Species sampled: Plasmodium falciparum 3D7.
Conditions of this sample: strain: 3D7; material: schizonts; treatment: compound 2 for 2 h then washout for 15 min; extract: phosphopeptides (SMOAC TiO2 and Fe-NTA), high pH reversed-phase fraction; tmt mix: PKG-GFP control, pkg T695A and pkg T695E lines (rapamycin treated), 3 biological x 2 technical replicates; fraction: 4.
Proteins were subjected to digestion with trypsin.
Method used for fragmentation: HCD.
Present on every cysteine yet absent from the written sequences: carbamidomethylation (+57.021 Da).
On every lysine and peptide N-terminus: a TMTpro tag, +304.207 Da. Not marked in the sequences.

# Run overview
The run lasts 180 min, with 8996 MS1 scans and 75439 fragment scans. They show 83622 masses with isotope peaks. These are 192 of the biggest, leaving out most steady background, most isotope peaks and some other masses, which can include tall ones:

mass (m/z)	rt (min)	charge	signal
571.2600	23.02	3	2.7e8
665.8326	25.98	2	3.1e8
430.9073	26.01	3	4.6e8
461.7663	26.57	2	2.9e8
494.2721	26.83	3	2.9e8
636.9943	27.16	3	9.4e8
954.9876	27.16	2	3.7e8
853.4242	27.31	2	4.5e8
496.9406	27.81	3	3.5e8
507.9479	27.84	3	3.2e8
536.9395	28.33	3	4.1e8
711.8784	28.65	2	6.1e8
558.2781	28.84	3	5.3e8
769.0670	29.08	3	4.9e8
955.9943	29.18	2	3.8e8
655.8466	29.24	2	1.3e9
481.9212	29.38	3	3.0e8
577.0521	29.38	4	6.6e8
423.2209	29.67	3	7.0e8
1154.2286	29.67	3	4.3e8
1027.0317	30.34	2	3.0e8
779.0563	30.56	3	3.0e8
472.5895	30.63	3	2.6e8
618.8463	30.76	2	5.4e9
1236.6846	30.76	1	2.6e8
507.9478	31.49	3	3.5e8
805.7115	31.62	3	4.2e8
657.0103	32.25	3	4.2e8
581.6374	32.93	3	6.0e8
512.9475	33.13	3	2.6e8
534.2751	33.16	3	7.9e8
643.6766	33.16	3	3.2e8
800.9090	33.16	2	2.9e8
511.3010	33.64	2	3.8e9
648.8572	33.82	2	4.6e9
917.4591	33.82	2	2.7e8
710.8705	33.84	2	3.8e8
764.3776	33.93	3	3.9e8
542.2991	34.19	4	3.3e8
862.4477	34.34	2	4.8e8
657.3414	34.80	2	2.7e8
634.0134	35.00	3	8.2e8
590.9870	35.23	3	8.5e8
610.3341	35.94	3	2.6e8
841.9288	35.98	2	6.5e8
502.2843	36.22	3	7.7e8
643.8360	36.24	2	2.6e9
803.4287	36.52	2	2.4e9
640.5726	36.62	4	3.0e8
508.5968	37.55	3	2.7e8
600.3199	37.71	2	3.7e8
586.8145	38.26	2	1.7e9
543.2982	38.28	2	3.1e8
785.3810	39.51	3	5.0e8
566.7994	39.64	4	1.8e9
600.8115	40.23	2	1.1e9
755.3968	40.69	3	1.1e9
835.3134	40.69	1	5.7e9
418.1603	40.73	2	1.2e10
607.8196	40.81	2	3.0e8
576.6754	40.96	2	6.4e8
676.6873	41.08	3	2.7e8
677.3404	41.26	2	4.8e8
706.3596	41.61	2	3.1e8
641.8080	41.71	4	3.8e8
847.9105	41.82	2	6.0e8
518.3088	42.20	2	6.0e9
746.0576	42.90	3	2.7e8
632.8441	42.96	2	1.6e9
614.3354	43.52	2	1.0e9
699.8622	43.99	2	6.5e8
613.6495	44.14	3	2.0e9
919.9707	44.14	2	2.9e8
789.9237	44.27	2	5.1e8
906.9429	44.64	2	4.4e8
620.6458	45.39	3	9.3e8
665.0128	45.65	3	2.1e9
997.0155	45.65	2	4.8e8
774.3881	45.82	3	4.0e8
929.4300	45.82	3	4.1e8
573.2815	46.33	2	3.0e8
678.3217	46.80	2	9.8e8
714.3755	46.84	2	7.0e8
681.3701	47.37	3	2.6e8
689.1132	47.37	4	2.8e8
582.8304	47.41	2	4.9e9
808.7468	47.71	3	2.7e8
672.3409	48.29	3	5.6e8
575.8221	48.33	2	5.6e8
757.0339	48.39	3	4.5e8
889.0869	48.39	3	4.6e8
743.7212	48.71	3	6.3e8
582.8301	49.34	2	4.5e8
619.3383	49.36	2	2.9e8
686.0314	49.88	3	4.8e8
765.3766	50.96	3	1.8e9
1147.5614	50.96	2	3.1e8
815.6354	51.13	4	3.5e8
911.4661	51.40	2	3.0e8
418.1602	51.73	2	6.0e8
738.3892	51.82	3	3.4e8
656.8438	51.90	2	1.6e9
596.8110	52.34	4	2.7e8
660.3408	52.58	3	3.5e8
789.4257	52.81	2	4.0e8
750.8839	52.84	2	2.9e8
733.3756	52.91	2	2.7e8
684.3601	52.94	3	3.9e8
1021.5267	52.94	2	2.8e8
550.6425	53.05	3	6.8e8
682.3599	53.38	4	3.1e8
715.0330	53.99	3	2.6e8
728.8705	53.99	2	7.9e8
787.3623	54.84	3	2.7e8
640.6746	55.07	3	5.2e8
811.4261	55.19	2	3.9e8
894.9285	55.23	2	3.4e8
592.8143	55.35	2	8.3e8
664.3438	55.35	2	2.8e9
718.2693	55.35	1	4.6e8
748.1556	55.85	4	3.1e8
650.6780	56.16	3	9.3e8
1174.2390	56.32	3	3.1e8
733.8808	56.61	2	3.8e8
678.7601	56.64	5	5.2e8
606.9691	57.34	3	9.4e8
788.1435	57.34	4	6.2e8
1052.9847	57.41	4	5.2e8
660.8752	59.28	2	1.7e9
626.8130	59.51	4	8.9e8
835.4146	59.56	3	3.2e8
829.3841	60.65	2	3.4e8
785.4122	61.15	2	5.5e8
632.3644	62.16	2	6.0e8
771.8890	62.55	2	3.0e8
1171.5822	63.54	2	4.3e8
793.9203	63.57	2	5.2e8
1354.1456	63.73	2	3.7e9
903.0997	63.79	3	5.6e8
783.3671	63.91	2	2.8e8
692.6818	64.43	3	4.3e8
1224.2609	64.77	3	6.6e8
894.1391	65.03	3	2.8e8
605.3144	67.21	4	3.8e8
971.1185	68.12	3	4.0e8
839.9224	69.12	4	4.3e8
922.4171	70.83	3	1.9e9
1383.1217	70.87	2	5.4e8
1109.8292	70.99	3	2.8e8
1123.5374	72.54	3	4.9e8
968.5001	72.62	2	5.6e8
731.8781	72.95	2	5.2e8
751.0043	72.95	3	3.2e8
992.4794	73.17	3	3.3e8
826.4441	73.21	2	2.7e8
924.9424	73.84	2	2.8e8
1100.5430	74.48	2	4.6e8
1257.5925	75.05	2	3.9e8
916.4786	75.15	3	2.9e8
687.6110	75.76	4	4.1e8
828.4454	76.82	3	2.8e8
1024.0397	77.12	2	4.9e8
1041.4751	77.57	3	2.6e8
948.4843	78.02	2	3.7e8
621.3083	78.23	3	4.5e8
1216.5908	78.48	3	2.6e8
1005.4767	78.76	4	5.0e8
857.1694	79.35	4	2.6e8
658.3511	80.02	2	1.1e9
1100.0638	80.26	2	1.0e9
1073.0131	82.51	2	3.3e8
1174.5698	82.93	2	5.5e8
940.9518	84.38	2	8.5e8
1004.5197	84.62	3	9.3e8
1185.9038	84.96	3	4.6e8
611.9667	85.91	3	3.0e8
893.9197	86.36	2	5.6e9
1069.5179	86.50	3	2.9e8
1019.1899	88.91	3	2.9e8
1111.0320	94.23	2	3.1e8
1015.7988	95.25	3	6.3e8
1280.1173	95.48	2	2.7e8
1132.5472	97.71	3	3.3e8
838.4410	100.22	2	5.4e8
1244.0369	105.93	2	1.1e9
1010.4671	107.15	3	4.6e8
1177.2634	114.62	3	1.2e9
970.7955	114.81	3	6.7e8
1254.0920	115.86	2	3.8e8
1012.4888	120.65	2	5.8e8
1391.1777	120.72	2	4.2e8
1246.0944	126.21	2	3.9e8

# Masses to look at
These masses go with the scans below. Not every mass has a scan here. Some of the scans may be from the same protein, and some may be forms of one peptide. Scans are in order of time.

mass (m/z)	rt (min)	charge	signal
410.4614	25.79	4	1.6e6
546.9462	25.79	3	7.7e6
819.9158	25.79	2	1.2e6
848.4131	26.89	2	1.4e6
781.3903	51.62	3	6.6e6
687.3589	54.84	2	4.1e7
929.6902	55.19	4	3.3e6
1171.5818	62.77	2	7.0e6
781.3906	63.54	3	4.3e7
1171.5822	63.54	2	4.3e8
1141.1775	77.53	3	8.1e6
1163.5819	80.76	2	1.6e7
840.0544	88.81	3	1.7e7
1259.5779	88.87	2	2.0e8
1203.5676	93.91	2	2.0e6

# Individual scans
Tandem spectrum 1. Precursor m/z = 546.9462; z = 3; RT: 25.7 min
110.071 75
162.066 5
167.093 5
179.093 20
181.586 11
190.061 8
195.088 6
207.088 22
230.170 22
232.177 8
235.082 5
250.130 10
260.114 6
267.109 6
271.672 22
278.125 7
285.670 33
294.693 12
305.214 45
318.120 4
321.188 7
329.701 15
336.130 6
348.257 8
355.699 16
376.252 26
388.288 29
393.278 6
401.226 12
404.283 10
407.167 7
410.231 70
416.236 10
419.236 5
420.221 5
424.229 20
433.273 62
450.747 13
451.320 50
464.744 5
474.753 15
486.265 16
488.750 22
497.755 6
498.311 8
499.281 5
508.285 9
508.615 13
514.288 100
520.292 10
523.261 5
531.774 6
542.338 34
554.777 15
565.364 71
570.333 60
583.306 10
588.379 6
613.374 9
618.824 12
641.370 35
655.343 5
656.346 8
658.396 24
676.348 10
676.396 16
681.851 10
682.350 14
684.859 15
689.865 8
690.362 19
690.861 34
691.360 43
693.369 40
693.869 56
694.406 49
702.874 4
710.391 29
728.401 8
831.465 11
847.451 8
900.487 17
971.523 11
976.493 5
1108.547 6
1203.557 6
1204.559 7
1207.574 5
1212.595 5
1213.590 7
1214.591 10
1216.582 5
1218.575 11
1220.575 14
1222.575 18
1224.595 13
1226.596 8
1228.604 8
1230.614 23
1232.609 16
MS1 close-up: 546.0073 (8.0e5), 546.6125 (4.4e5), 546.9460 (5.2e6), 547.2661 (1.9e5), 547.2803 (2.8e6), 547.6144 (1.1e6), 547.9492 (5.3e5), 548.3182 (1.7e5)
Assignment: AGHAS[+79.9663]HENK (confidence 0.99)
Protein: Syntaxin-binding protein, putative (PF3D7_0613700, C6KSX9)
Matched peaks:
immonium H	110.071
int(GH-CO)	167.093
int(GH)	195.088
int(HE)	267.109
b3^2+	285.670
intact tag	305.214
b4^2+	321.188
a1	348.257
b5-H3PO4^2+	355.699
b1	376.252
y4^2+	416.236
b6-H3PO4^2+	424.229
b2	433.273
y5-H3PO4^2+	450.747
y1	451.320
y6-H3PO4^2+	486.265
b7-H3PO4^2+	488.750
prec-H3PO4^3+	514.288
a3	542.338
y2	565.364
b3	570.333
y8-H3PO4^2+	583.306
a4	613.374
b4	641.370
y3-H2O	676.396
y3	694.406
b5-H3PO4	710.391
y4	831.465
b6-H3PO4	847.451
y5-H3PO4	900.487
y6-H3PO4	971.523
b7-H3PO4	976.493

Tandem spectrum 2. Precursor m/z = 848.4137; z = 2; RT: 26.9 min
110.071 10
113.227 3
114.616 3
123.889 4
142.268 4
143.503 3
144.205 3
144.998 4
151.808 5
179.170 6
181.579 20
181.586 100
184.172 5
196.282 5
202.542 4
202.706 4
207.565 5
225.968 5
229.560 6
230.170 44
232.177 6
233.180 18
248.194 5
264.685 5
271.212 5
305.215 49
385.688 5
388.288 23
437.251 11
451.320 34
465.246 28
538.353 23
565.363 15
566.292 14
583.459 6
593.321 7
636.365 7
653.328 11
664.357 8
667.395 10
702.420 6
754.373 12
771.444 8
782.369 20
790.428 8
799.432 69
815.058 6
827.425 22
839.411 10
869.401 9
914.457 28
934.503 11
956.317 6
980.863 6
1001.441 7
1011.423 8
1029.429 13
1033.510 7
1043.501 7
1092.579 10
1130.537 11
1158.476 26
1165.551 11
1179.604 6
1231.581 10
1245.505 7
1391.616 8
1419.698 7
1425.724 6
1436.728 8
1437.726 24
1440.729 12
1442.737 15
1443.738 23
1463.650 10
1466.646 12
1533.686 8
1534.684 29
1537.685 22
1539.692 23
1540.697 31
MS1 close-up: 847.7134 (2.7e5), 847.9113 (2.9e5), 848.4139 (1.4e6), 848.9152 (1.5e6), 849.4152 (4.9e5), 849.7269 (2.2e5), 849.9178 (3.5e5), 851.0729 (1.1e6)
Assignment: CTSESCESK (confidence 0.99)
Protein: Plasmepsin III (PMIII, Q8IM15)
Matched peaks:
intact tag	305.215
a1	437.251
y1	451.320
b1	465.246
y2	538.353
b2	566.292
b3	653.328
y3	667.395
a4	754.373
b4	782.369
y4	827.425
prec-H2O^2+	839.411
b5	869.401
y5	914.457
a6	1001.441
b6-H2O	1011.423
b6	1029.429
y6	1043.501
y7	1130.537
b7	1158.476
y8	1231.581
b8	1245.505

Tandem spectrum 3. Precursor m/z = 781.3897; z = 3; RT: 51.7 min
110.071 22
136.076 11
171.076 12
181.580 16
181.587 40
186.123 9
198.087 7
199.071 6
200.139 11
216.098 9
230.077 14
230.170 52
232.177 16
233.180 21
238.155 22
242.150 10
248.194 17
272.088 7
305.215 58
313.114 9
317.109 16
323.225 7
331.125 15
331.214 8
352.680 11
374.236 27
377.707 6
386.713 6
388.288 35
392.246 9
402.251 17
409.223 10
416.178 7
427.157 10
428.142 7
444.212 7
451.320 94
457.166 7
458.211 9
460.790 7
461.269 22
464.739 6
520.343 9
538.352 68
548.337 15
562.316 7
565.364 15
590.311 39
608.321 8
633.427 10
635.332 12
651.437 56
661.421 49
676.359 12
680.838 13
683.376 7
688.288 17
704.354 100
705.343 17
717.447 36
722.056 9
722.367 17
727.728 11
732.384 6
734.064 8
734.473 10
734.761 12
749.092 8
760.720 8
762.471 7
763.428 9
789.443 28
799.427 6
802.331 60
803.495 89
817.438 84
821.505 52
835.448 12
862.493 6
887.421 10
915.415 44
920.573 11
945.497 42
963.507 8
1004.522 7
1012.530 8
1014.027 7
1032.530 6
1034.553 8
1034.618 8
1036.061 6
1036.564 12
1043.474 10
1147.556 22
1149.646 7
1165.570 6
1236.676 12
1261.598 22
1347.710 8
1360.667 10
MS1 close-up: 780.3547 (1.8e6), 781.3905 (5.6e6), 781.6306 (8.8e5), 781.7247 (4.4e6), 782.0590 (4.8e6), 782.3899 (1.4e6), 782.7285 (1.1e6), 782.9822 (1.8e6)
Assignment: SS[+79.9663]ENIQSNNVSM[+15.9949]ISK (confidence 0.90) / S[+79.9663]SENIQSNNVSM[+15.9949]ISK (confidence 0.10)
The peaks do not settle the modification site.
Protein: Nucleoside transporter 4 (PF3D7_0103200, Q8I2A8)
Matched peaks for the first candidate:
intact tag	305.215
b1	392.246
y1	451.320
b2-H3PO4	461.269
y2-H2O	520.343
y2	538.352
b3-H3PO4	590.311
y3-H2O	633.427
y3	651.437
b3	688.288
b4-H3PO4	704.354
y4-CH4SO	734.473
b4	802.331
b5-H3PO4	817.438
y5-CH4SO	821.505
a5	887.421
b5	915.415
y6-CH4SO	920.573
b6-H3PO4	945.497
b7-H3PO4	1032.530
y7-CH4SO	1034.618
b6	1043.474

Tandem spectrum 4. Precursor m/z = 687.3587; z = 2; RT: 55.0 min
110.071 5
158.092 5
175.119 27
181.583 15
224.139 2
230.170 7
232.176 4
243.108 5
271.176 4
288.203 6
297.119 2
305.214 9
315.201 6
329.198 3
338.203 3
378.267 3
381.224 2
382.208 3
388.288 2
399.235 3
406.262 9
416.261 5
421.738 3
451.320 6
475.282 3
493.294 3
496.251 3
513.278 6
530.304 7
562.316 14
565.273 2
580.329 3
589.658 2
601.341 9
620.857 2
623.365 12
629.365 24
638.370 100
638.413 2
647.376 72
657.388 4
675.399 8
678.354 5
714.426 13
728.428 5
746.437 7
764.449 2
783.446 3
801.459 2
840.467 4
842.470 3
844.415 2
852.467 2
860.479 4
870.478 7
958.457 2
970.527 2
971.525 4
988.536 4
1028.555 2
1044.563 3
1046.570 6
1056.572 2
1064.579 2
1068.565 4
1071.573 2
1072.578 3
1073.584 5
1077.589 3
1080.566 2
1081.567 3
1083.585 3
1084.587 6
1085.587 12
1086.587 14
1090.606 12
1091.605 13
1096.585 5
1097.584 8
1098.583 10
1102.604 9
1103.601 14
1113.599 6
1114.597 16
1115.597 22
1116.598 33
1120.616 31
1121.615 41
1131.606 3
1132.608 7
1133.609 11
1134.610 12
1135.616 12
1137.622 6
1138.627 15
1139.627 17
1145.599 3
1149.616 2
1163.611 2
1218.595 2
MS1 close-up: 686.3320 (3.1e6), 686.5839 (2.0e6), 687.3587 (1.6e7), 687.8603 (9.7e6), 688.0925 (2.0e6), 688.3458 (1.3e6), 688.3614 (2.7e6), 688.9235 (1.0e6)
Assignment: TSS[+79.9663]LANQIR (confidence 0.85) / TS[+79.9663]SLANQIR (confidence 0.10)
The peaks do not settle the modification site.
Protein: DnaJ protein, putative (PF3D7_0523400, Q8I3N0)
Matched peaks for the first candidate:
y1-NH3	158.092
y1	175.119
y2-NH3	271.176
y2	288.203
intact tag	305.214
a1	378.267
y3-NH3	399.235
b1	406.262
y3	416.261
b2-H2O	475.282
b2	493.294
y4-NH3	513.278
y4	530.304
b3-H3PO4	562.316
y5	601.341
prec-H3PO4^2+	638.370
b4-H3PO4	675.399
prec-H2O^2+	678.354
y6	714.426
b5-H3PO4	746.437
y7-H3PO4	783.446
b5	844.415
b6-H3PO4	860.479
y8-H3PO4	870.478
b6	958.457
b7-H3PO4	988.536

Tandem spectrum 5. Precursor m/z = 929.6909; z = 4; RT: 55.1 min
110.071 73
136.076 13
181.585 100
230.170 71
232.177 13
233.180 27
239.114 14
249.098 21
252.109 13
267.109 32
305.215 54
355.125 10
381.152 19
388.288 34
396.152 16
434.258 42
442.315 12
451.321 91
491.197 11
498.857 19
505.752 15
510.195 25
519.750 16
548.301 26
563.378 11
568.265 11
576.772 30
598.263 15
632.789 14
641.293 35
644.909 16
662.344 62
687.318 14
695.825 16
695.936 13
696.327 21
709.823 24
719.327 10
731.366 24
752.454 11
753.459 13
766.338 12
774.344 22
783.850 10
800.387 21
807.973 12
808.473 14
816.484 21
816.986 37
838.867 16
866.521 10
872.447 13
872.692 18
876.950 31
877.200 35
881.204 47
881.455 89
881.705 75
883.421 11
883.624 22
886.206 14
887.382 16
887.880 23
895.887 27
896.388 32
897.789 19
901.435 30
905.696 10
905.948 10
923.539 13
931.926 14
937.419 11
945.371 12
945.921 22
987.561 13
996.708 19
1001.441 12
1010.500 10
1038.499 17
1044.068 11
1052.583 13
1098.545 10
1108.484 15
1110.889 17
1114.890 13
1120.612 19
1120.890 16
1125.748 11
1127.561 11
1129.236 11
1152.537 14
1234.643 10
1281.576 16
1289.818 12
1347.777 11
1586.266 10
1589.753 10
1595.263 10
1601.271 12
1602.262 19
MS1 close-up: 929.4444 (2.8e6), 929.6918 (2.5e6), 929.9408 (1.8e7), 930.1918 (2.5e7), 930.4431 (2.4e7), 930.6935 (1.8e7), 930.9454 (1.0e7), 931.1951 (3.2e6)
Assignment: EETSEASNEST[+79.9663]HMFELHMDNEKK (confidence 0.40) / EETSEASNES[+79.9663]THMFELHMDNEKK (confidence 0.35) / another sequence or form (confidence 0.25)
The peaks do not settle the modification site.
Protein: Serine/threonine-protein kinase RIO2 (PF3D7_0420100, Q8I1N8), if the peptide is right
Matched peaks for the first candidate:
immonium H	110.071
intact tag	305.215
b1	434.258
y2^2+	442.315
y1	451.321
y2	883.624
a7	1010.500
b7	1038.499
b8	1152.537
b9	1281.576

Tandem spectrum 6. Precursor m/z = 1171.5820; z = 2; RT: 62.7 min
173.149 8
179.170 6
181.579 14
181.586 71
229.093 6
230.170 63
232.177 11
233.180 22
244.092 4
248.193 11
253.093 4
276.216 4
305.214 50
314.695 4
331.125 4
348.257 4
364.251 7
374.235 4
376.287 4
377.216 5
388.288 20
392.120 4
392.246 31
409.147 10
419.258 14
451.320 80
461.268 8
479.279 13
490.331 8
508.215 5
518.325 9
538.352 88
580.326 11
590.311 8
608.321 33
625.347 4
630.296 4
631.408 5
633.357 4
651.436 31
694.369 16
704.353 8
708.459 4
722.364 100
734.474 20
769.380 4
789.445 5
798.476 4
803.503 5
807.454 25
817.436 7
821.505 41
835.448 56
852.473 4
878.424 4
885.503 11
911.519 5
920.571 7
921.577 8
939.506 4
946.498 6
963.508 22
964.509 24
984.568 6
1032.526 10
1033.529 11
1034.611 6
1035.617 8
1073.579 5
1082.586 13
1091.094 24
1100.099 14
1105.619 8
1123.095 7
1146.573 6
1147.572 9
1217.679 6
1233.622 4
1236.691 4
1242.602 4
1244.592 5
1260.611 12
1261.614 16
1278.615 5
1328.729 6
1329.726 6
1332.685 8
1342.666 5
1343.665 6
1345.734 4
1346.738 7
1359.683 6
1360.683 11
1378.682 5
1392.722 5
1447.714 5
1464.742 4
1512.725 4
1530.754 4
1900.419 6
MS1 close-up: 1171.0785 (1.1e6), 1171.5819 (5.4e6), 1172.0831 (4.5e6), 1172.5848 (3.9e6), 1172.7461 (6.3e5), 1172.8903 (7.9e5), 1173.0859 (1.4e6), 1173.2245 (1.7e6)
Same neutral mass as scan 3, in a different charge state, but 11 min later. A modification may sit on another residue here, which would move the fragments between the two sites. Shared peaks include that scan's b1, y1, y2 and y3.
Assignment: SSENIQS[+79.9663]NNVSM[+15.9949]ISK (confidence 0.99)
Protein: Nucleoside transporter 4 (PF3D7_0103200, Q8I2A8)
Matched peaks:
int(NN)	229.093
int(EN)	244.092
intact tag	305.214
int(SEN)	331.125
a1	364.251
b1	392.246
int(IQS[+79.9663])	409.147
y1	451.320
b2-H2O	461.268
b2	479.279
y2	538.352
a3	580.326
b3-H2O	590.311
b3	608.321
y3	651.436
a4	694.369
b4-H2O	704.353
b4	722.364
y4-CH4SO	734.474
y4	798.476
a5	807.454
b5-H2O	817.436
y5-CH4SO	821.505
b5	835.448
y5	885.503
y6-CH4SO	920.571
y6-CH4SO isotope	921.577
b6	963.508
b6 isotope	964.509
y6	984.568
b7-H3PO4	1032.526
b7-H3PO4 isotope	1033.529
y7-CH4SO	1034.611
b8-H3PO4	1146.573
b9-H3PO4	1260.611
b9-H3PO4 isotope	1261.614
b10-H3PO4	1359.683

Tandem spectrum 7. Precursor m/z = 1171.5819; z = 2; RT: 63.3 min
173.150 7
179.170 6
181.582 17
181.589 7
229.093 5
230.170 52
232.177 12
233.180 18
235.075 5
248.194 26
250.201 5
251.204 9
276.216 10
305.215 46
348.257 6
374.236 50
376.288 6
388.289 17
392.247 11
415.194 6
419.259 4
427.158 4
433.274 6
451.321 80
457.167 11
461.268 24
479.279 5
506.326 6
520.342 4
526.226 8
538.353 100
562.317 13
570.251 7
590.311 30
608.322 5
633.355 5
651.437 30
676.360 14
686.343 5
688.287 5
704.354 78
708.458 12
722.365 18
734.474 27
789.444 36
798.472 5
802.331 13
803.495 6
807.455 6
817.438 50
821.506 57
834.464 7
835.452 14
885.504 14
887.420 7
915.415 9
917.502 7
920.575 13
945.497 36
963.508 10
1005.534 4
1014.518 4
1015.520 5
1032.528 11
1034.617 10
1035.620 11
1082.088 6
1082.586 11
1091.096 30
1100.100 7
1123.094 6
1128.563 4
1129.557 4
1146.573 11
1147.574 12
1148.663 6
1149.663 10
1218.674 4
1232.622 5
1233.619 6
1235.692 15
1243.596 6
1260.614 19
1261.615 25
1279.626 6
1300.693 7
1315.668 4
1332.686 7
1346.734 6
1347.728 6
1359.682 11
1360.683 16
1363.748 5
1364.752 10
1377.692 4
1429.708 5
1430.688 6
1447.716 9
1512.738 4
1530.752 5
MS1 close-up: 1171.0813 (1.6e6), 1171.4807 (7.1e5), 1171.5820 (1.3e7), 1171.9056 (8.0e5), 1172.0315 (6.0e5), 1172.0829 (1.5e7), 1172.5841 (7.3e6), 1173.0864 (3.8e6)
The same precursor as scan 6. A modification may sit on another residue here, which would move the fragments between the two sites. Shared peaks include that scan's b1, y1, y2, y3, y4 and y5.
Assignment: SS[+79.9663]ENIQSNNVSM[+15.9949]ISK (confidence 0.55) / S[+79.9663]SENIQSNNVSM[+15.9949]ISK (confidence 0.40)
The peaks do not settle the modification site.
Protein: Nucleoside transporter 4 (PF3D7_0103200, Q8I2A8)
Matched peaks for the first candidate:
intact tag	305.215
b1	392.247
int(SNNV)	415.194
y1	451.321
b2-H3PO4	461.268
y2-H2O	520.342
y2	538.353
b3-H3PO4	590.311
y3	651.437
b3	688.287
b4-H3PO4	704.354
y4-CH4SO	734.474
y4	798.472
b4	802.331
b5-H3PO4	817.438
y5-CH4SO	821.506
y5	885.504
a5	887.420
b5	915.415
y6-CH4SO	920.575
b6-H3PO4	945.497
b7-H3PO4	1032.528
y7-CH4SO	1034.617
y7-CH4SO isotope	1035.620
b8-H3PO4	1146.573
b8-H3PO4 isotope	1147.574
y8-CH4SO	1148.663
y9-CH4SO	1235.692
b9-H3PO4	1260.614
b9-H3PO4 isotope	1261.615
b10-H3PO4	1359.682
b10-H3PO4 isotope	1360.683
y10-CH4SO	1363.748

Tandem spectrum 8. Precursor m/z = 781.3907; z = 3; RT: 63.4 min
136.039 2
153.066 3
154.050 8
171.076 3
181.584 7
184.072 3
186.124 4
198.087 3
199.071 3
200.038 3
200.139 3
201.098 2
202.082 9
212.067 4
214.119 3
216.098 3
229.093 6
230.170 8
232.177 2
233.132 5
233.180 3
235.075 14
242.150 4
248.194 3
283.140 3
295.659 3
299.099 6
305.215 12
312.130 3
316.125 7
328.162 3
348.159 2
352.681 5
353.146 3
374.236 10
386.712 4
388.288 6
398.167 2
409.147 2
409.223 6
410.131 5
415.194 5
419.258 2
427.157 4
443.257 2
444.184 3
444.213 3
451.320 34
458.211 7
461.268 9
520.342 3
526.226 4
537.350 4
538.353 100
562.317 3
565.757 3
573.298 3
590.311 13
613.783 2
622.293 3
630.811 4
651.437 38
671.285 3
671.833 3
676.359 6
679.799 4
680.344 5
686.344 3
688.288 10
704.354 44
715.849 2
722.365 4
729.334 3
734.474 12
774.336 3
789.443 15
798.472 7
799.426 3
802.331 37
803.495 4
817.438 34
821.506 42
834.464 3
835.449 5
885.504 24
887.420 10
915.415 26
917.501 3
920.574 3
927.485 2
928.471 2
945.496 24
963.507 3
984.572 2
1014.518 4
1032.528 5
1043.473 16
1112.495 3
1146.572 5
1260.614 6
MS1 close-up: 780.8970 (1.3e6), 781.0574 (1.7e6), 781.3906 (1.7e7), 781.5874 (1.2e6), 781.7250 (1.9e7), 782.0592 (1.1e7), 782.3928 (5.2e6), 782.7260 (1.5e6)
The same neutral mass as scan 6, at another charge. A modification may sit on another residue here, which would move the fragments between the two sites. Shared peaks include that scan's y1, y2, y3, y4, y5 and y6.
Assignment: S[+79.9663]SENIQSNNVSM[+15.9949]ISK (confidence 0.80) / SS[+79.9663]ENIQSNNVSM[+15.9949]ISK (confidence 0.20)
The peaks do not settle the modification site.
Protein: Nucleoside transporter 4 (PF3D7_0103200, Q8I2A8)
Matched peaks for the first candidate:
int(SN-H2O)	184.072
int(NV-CO)	186.124
int(QS-H2O)	198.087
int(NN-CO)	201.098
int(SN)	202.082
int(NV)	214.119
int(QS)	216.098
int(NN)	229.093
int(SM[+15.9949])	235.075
int(IQ)	242.150
intact tag	305.215
int(SNN)	316.125
int(NNV)	328.162
int(SM[+15.9949]I)	348.159
int(SNNV)	415.194
y5^2+	443.257
int(QSNN)	444.184
y1	451.320
b2-H3PO4	461.268
y2-H2O	520.342
y2	538.353
b3-H3PO4	590.311
y3	651.437
b3	688.288
b4-H3PO4	704.354
y4-CH4SO	734.474
a4	774.336
y4	798.472
b4	802.331
b5-H3PO4	817.438
y5-CH4SO	821.506
y5	885.504
a5	887.420
b5	915.415
y6-CH4SO	920.574
b6-H3PO4	945.496
y6	984.572
b7-H3PO4	1032.528
b6	1043.473
b7-H2O	1112.495
b8-H3PO4	1146.572
b9-H3PO4	1260.614

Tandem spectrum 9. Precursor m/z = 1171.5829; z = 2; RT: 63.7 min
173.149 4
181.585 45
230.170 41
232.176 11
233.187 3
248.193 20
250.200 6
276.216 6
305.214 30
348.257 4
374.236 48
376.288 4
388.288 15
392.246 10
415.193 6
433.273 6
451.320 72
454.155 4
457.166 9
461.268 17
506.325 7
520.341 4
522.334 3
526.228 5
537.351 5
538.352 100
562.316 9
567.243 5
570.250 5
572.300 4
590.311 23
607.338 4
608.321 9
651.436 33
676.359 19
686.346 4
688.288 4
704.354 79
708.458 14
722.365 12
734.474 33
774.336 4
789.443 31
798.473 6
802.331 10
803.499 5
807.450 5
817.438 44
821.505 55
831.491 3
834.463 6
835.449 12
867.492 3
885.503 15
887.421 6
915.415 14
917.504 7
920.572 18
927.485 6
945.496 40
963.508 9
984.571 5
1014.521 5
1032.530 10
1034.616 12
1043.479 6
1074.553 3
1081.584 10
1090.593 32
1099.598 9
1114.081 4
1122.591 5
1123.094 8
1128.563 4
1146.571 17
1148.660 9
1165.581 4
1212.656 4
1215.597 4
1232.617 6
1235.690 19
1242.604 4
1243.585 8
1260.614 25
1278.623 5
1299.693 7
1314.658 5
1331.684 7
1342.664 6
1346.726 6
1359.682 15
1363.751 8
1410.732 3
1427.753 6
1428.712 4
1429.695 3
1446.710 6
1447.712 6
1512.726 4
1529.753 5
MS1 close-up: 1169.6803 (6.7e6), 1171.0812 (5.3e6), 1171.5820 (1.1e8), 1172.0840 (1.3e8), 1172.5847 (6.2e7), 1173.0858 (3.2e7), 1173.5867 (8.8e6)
Same precursor as scan 6. A modification may sit on another residue here, which would move the fragments between the two sites. The peaks in common include that scan's b1, y1, y2, y3, y4, y5 and y6.
Assignment: SS[+79.9663]ENIQSNNVSM[+15.9949]ISK (confidence 0.55) / S[+79.9663]SENIQSNNVSM[+15.9949]ISK (confidence 0.45)
The peaks do not settle the modification site.
Protein: Nucleoside transporter 4 (PF3D7_0103200, Q8I2A8)
Matched peaks for the first candidate:
intact tag	305.214
b1	392.246
int(SNNV)	415.193
y1	451.320
b2-H3PO4	461.268
y2-H2O	520.341
y2	538.352
b3-H3PO4	590.311
y3	651.436
b3	688.288
b4-H3PO4	704.354
y4-CH4SO	734.474
a4	774.336
y4	798.473
b4	802.331
b5-H3PO4	817.438
y5-CH4SO	821.505
y5-H2O	867.492
y5	885.503
a5	887.421
b5	915.415
y6-CH4SO	920.572
b6-H3PO4	945.496
y6	984.571
b7-H3PO4	1032.530
y7-CH4SO	1034.616
b6	1043.479
y7-NH3	1081.584
prec-H3PO4^2+	1122.591
prec-H3PO4^2+ isotope	1123.094
b8-H3PO4	1146.571
y8-CH4SO	1148.660
y8	1212.656
y9-CH4SO	1235.690
b9-H3PO4	1260.614
y9	1299.693
b10-H3PO4	1359.682
y10-CH4SO	1363.751
y10-NH3	1410.732
y10	1427.753
b11-H3PO4	1446.710
b11-H3PO4 isotope	1447.712

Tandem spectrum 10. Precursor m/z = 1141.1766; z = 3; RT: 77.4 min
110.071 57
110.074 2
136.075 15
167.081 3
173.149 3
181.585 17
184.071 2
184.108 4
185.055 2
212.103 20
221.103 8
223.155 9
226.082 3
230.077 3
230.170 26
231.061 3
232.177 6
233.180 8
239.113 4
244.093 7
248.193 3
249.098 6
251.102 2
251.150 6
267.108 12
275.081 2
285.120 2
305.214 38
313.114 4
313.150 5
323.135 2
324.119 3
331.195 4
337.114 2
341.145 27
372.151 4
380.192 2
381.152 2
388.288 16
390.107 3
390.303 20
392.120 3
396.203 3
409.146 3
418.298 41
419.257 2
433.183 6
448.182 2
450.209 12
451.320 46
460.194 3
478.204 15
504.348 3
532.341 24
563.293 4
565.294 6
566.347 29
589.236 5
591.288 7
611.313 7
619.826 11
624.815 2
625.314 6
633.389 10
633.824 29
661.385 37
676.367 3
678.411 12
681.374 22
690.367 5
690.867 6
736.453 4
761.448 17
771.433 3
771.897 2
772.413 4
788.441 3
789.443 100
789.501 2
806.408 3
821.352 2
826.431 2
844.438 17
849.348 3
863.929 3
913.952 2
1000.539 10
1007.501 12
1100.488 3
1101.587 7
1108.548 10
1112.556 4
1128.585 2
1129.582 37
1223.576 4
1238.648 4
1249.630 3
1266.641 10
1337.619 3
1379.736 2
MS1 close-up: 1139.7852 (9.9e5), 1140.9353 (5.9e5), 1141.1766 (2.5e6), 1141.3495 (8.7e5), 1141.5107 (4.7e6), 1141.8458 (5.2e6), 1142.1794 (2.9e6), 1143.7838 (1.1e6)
Assignment: INEQPNEHIYS[+79.9663]NTCNDTYYDDK (confidence 0.95) / INEQPNEHIYSNT[+79.9663]CNDTYYDDK (confidence 0.05)
The peaks do not settle the modification site.
Protein: Syntaxin-binding protein, putative (PF3D7_0613700, C6KSX9)
Matched peaks for the first candidate:
immonium H	110.071
immonium Y	136.075
int(PN-CO)	184.108
int(PN)	212.103
int(HI-CO)	223.155
int(NE-H2O)	226.082
int(ND)	230.077
int(DD)	231.061
int(EH-CO)	239.113
int(NE)	244.093
int(EH-H2O)	249.098
int(HI)	251.150
int(EH)	267.108
int(CN)	275.081
intact tag	305.214
int(PNE-H2O)	323.135
int(PNE)	341.145
int(NEQ)	372.151
int(EHI)	380.192
int(NEH)	381.152
int(CND)	390.107
a1	390.303
b1	418.298
y1	451.320
int(PNEH)	478.204
a2	504.348
b2	532.341
y2	566.347
int(PNEHI)	591.288
b8-H2O^2+	624.815
b8-NH3^2+	625.314
a3	633.389
b8^2+	633.824
b3	661.385
y3	681.374
b9^2+	690.367
b9^2+ isotope	690.867
a4	761.448
b4-H2O	771.433
b10^2+	771.897
b4-NH3	772.413
b4	789.443
b11-H3PO4^2+	806.408
y4-H2O	826.431
y4	844.438
b13-H3PO4^2+	913.952
b6	1000.539
y5	1007.501
a7	1101.587
y6	1108.548
b7-NH3	1112.556
b7	1129.582
y7	1223.576
a8	1238.648
b8	1266.641
y8	1337.619
b9	1379.736

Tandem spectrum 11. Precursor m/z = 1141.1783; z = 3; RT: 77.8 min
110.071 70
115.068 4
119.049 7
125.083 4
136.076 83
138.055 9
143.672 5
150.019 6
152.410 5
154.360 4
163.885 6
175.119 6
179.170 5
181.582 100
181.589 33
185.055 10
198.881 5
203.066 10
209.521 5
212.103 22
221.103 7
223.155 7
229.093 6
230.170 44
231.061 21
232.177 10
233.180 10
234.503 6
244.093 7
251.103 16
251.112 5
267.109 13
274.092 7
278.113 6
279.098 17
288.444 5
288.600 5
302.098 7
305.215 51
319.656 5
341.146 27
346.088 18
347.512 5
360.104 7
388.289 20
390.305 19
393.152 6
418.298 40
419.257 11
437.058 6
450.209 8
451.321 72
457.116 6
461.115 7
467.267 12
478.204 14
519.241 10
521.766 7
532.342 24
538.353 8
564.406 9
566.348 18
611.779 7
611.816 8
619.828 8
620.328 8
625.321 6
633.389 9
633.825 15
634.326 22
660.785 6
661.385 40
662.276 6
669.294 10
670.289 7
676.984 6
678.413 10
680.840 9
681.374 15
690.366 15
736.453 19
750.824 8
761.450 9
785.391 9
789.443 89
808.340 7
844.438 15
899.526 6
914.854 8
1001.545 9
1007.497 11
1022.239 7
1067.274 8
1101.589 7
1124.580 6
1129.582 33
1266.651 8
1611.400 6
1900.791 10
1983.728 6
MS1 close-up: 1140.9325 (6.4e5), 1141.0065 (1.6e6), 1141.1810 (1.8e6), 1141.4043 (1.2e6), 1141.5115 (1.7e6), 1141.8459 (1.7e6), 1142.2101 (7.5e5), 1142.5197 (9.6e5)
Assignment: INEQPNEHIY[+79.9663]SNTCNDTYYDDK (confidence 0.50) / INEQPNEHIYS[+79.9663]NTCNDTYYDDK (confidence 0.20) / INEQPNEHIYSNTCNDT[+79.9663]YYDDK (confidence 0.15) / INEQPNEHIYSNT[+79.9663]CNDTYYDDK (confidence 0.10)
The peaks do not settle the modification site.
Protein: Syntaxin-binding protein, putative (PF3D7_0613700, C6KSX9)
Matched peaks for the first candidate:
immonium H	110.071
immonium Y	136.076
intact tag	305.215
int(PNE)	341.146
a1	390.305
b1	418.298
y1	451.321
int(PNEH)	478.204
b2	532.342
y2	566.348
a3	633.389
b8^2+	633.825
b8^2+ isotope	634.326
b3	661.385
y3	681.374
b9^2+	690.366
a4	761.450
b4	789.443
y4	844.438
y5	1007.497
a7	1101.589
b7	1129.582
b8	1266.651

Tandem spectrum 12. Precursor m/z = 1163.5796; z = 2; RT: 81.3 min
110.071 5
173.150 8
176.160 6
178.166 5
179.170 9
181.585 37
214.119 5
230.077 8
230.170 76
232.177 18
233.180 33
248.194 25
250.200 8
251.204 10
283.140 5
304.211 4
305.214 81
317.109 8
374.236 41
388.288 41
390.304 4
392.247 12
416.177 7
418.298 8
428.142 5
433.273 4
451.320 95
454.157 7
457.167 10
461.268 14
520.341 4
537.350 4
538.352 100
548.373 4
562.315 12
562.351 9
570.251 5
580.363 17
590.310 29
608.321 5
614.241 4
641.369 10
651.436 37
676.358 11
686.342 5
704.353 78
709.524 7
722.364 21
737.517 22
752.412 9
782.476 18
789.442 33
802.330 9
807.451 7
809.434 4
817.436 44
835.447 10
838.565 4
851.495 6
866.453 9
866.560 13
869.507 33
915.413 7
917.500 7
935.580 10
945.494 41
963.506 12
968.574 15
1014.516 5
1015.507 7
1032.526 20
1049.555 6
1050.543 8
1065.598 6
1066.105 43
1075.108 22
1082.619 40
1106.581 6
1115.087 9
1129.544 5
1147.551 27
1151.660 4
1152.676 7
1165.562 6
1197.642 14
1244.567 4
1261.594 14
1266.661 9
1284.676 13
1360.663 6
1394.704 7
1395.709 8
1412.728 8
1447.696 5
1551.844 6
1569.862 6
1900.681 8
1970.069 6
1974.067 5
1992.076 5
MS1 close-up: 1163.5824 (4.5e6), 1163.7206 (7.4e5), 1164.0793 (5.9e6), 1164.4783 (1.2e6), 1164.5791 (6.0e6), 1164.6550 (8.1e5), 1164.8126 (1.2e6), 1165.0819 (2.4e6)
Compared with scan 3, the neutral mass is about 16.00 Da lighter. Shared peaks include that scan's b1, b4, b5, y1, y2 and y3.
Assignment: SS[+79.9663]ENIQSNNVSMISK (confidence 0.75) / S[+79.9663]SENIQSNNVSMISK (confidence 0.20)
The peaks do not settle the modification site.
Protein: Nucleoside transporter 4 (PF3D7_0103200, Q8I2A8)
Matched peaks for the first candidate:
intact tag	305.214
b1	392.247
y1	451.320
b2-H3PO4	461.268
y2-H2O	520.341
y2	538.352
b3-H3PO4	590.310
y3	651.436
b4-H3PO4	704.353
y4	782.476
b4	802.330
b5-H3PO4	817.436
y5-H2O	851.495
y5	869.507
b5	915.413
b6-H3PO4	945.494
y6	968.574
b7-H3PO4	1032.526
y7-NH3	1065.598
y7	1082.619
y9-NH3	1266.661

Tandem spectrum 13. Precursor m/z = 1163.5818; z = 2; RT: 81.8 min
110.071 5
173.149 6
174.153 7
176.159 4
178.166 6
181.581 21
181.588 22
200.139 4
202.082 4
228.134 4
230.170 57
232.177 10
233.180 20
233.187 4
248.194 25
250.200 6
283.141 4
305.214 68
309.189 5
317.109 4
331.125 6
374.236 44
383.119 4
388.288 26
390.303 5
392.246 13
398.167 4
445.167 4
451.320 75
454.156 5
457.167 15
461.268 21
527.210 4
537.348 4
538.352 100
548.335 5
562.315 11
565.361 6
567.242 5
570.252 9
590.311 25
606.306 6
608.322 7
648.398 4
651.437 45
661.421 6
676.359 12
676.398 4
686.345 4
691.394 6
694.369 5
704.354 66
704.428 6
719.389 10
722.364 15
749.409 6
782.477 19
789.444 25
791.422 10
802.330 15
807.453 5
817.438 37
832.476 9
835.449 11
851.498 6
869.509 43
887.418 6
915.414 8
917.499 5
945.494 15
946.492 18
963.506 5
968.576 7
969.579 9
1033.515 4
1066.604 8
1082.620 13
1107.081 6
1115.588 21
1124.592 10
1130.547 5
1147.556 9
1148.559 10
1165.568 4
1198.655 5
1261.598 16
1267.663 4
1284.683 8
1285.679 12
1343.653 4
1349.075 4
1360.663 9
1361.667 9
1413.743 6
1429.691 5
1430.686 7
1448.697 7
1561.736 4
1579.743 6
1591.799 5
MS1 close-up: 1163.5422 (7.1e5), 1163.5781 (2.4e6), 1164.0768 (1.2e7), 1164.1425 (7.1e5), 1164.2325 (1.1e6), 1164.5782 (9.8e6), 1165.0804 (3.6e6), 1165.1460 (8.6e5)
Relative to scan 3, this peptide measures about 16.00 Da lighter. The peaks in common include that scan's b1, b4, b5, y1, y2 and y3.
Assignment: SS[+79.9663]ENIQSNNVSMISK (confidence 0.85) / S[+79.9663]SENIQSNNVSMISK (confidence 0.10)
The peaks do not settle the modification site.
Protein: Nucleoside transporter 4 (PF3D7_0103200, Q8I2A8)
Matched peaks for the first candidate:
intact tag	305.214
b1	392.246
y1	451.320
b2-H3PO4	461.268
y2	538.352
b3-H3PO4	590.311
y3	651.437
b4-H3PO4	704.354
y4	782.477
b4	802.330
b5-H3PO4	817.438
y5-H2O	851.498
y5	869.509
a5	887.418
b5	915.414
b6-H3PO4	945.494
y6	968.576
y7	1082.620

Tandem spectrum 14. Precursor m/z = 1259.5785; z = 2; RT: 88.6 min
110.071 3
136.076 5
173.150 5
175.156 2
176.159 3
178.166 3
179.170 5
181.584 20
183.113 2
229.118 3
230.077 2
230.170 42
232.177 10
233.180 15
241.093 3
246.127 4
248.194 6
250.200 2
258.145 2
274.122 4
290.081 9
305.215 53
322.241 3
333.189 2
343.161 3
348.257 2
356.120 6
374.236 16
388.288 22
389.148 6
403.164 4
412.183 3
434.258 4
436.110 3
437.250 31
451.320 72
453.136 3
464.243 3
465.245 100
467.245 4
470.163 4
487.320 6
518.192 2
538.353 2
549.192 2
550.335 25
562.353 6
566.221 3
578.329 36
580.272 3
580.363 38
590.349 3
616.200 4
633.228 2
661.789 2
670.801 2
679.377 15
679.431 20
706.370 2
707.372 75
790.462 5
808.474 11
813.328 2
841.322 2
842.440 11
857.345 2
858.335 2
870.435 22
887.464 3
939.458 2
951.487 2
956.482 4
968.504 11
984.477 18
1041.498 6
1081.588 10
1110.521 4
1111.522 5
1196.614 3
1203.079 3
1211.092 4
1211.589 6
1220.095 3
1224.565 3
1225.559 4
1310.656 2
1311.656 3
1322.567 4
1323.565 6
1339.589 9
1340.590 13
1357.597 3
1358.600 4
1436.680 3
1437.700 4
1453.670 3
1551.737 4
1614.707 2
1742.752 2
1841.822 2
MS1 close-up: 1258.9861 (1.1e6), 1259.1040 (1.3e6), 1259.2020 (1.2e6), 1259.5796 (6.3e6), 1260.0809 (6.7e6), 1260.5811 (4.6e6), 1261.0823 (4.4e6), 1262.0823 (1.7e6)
Assignment: CIEYNGS[+79.9663]NDLCEVEK (confidence 0.99)
Protein: Nucleoside transporter 4 (PF3D7_0103200, Q8I2A8)
Matched peaks:
immonium Y	136.076
int(DL)	229.118
int(ND)	230.077
int(LC-CO)	246.127
int(LC)	274.122
int(CE)	290.081
intact tag	305.215
int(NDL)	343.161
int(DLC)	389.148
int(LCE)	403.164
a1	437.250
y1	451.320
b1	465.245
int(DLCE)	518.192
a2	550.335
y2-H2O	562.353
b2	578.329
y2	580.363
a3	679.377
y3	679.431
b3	707.372
y4-H2O	790.462
y4	808.474
a4	842.440
b4	870.435
a5	956.482
y5	968.504
b5	984.477
b6	1041.498
y6	1081.588
b7-H3PO4	1110.521
b7-H3PO4 isotope	1111.522
y7	1196.614
b8-H3PO4	1224.565
b8-H3PO4 isotope	1225.559
y8	1310.656
y8 isotope	1311.656
b9-H3PO4	1339.589
b9-H3PO4 isotope	1340.590

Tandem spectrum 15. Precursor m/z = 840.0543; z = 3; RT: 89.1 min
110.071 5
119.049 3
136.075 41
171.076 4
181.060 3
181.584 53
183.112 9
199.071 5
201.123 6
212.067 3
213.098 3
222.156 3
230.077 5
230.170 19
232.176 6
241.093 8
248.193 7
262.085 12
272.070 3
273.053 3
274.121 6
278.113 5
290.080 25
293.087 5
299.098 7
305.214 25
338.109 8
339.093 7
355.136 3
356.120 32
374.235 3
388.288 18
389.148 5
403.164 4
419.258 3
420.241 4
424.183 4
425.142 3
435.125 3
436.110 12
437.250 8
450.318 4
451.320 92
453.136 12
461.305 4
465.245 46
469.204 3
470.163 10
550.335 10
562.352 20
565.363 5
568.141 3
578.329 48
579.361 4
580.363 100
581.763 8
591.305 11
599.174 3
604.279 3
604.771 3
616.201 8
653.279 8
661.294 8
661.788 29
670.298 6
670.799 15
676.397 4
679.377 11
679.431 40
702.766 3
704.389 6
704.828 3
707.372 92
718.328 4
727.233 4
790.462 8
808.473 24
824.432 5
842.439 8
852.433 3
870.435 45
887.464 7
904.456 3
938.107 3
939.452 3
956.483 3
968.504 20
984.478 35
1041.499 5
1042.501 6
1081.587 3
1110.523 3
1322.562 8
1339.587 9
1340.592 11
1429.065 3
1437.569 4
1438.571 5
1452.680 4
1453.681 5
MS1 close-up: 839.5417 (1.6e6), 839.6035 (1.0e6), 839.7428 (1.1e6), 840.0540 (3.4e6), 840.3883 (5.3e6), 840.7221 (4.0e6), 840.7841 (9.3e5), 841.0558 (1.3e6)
Same neutral mass as scan 14, in a different charge state. The peaks in common include that scan's b5, b6, y1, y2, y3, y4, y5 and y6.
Assignment: CIEYNGS[+79.9663]NDLCEVEK (confidence 0.99)
Protein: Nucleoside transporter 4 (PF3D7_0103200, Q8I2A8)
Matched peaks:
immonium Y	136.075
int(ND)	230.077
int(CE-CO)	262.085
int(CE-H2O)	272.070
int(LC)	274.121
int(YN)	278.113
int(CE)	290.080
intact tag	305.214
int(DLC)	389.148
int(LCE)	403.164
a1	437.250
y1	451.320
b1	465.245
a2	550.335
y2-H2O	562.352
b2	578.329
y2	580.363
a3	679.377
y3	679.431
b3	707.372
y4-H2O	790.462
y4	808.473
a4	842.439
b4	870.435
a5	956.483
y5	968.504
b5	984.478
b6	1041.499
y6	1081.587
b7-H3PO4	1110.523
b9-H3PO4	1339.587
b9-H3PO4 isotope	1340.592
b9	1437.569
b9 isotope	1438.571
b10-H3PO4	1452.680
b10-H3PO4 isotope	1453.681

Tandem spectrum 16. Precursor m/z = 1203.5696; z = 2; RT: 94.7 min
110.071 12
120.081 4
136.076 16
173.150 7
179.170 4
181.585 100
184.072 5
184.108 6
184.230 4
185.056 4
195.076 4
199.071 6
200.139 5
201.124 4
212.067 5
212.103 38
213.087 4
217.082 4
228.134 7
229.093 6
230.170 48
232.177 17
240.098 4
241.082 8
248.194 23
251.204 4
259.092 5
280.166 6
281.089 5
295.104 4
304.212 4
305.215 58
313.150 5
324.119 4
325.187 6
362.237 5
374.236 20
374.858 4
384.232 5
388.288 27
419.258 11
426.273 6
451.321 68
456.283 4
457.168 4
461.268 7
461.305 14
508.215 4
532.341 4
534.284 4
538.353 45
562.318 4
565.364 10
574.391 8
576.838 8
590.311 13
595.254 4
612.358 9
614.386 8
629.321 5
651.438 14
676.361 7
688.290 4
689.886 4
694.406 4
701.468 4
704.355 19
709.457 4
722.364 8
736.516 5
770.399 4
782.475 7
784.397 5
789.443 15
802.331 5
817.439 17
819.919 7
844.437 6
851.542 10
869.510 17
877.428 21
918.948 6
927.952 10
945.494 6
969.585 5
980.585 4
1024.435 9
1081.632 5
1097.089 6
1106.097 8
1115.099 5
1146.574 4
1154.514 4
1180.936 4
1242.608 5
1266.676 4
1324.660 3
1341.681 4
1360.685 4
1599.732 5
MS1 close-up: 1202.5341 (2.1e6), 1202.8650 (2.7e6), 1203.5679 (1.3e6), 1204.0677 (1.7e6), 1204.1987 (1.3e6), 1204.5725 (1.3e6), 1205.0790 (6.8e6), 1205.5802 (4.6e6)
Against scan 13, the neutral mass is about 79.98 Da heavier. Shared peaks include scan 13's b4, y1, y2, y3, y4 and y5.
Assignment: S[+79.9663]SENIQS[+79.9663]NNVSMISK (confidence 0.90) / SS[+79.9663]ENIQS[+79.9663]NNVSMISK (confidence 0.10)
The peaks do not settle the modification site.
Protein: Nucleoside transporter 4 (PF3D7_0103200, Q8I2A8)
Matched peaks for the first candidate:
intact tag	305.215
y1	451.321
b2-H3PO4	461.268
y2	538.353
b3-H3PO4	590.311
y3	651.438
b3	688.290
b4-H3PO4	704.355
y4	782.475
b4	802.331
b5-H3PO4	817.439
y5	869.510
b6-H3PO4	945.494

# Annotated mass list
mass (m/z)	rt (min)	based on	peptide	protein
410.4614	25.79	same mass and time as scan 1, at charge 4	AGHAS[+79.9663]HENK	Syntaxin-binding protein, putative (C6KSX9)
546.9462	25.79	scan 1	AGHAS[+79.9663]HENK	Syntaxin-binding protein, putative (C6KSX9)
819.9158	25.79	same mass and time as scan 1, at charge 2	AGHAS[+79.9663]HENK	Syntaxin-binding protein, putative (C6KSX9)
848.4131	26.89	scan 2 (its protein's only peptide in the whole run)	CTSESCESK	PMIII (rests on one peptide)
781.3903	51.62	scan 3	SS[+79.9663]ENIQSNNVSM[+15.9949]ISK (site uncertain)	Nucleoside transporter 4 (Q8I2A8)
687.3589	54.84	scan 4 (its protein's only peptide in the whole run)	TSS[+79.9663]LANQIR (site uncertain)	DnaJ protein, putative (Q8I3N0) (rests on one peptide)
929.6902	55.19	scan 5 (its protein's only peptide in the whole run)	EETSEASNEST[+79.9663]HMFELHMDNEKK (only a guess)	Serine/threonine-protein kinase RIO2 (Q8I1N8), if the peptide is right (rests on one peptide)
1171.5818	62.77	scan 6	SSENIQS[+79.9663]NNVSM[+15.9949]ISK	Nucleoside transporter 4 (Q8I2A8)
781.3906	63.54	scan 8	S[+79.9663]SENIQSNNVSM[+15.9949]ISK (site uncertain)	Nucleoside transporter 4 (Q8I2A8)
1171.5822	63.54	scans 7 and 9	SS[+79.9663]ENIQSNNVSM[+15.9949]ISK (site uncertain)	Nucleoside transporter 4 (Q8I2A8)
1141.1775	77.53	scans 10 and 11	INEQPNEHIYS[+79.9663]NTCNDTYYDDK (site uncertain)	Syntaxin-binding protein, putative (C6KSX9)
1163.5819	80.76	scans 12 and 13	SS[+79.9663]ENIQSNNVSMISK (site uncertain)	Nucleoside transporter 4 (Q8I2A8)
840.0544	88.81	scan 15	CIEYNGS[+79.9663]NDLCEVEK	Nucleoside transporter 4 (Q8I2A8)
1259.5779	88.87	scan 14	CIEYNGS[+79.9663]NDLCEVEK	Nucleoside transporter 4 (Q8I2A8)
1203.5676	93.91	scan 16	S[+79.9663]SENIQS[+79.9663]NNVSMISK (site uncertain)	Nucleoside transporter 4 (Q8I2A8)

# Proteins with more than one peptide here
- Scans 1, 10 and 11: 2 peptides of Syntaxin-binding protein, putative (PF3D7_0613700, C6KSX9). These scans cover residues 299-320 and 618-626 of its 703 residues.
- Scans 3, 6, 7, 8, 9, 12, 13, 14, 15 and 16: 2 peptides of Nucleoside transporter 4 (PF3D7_0103200, Q8I2A8). These scans cover residues 212-226 and 231-245 of its 434 residues.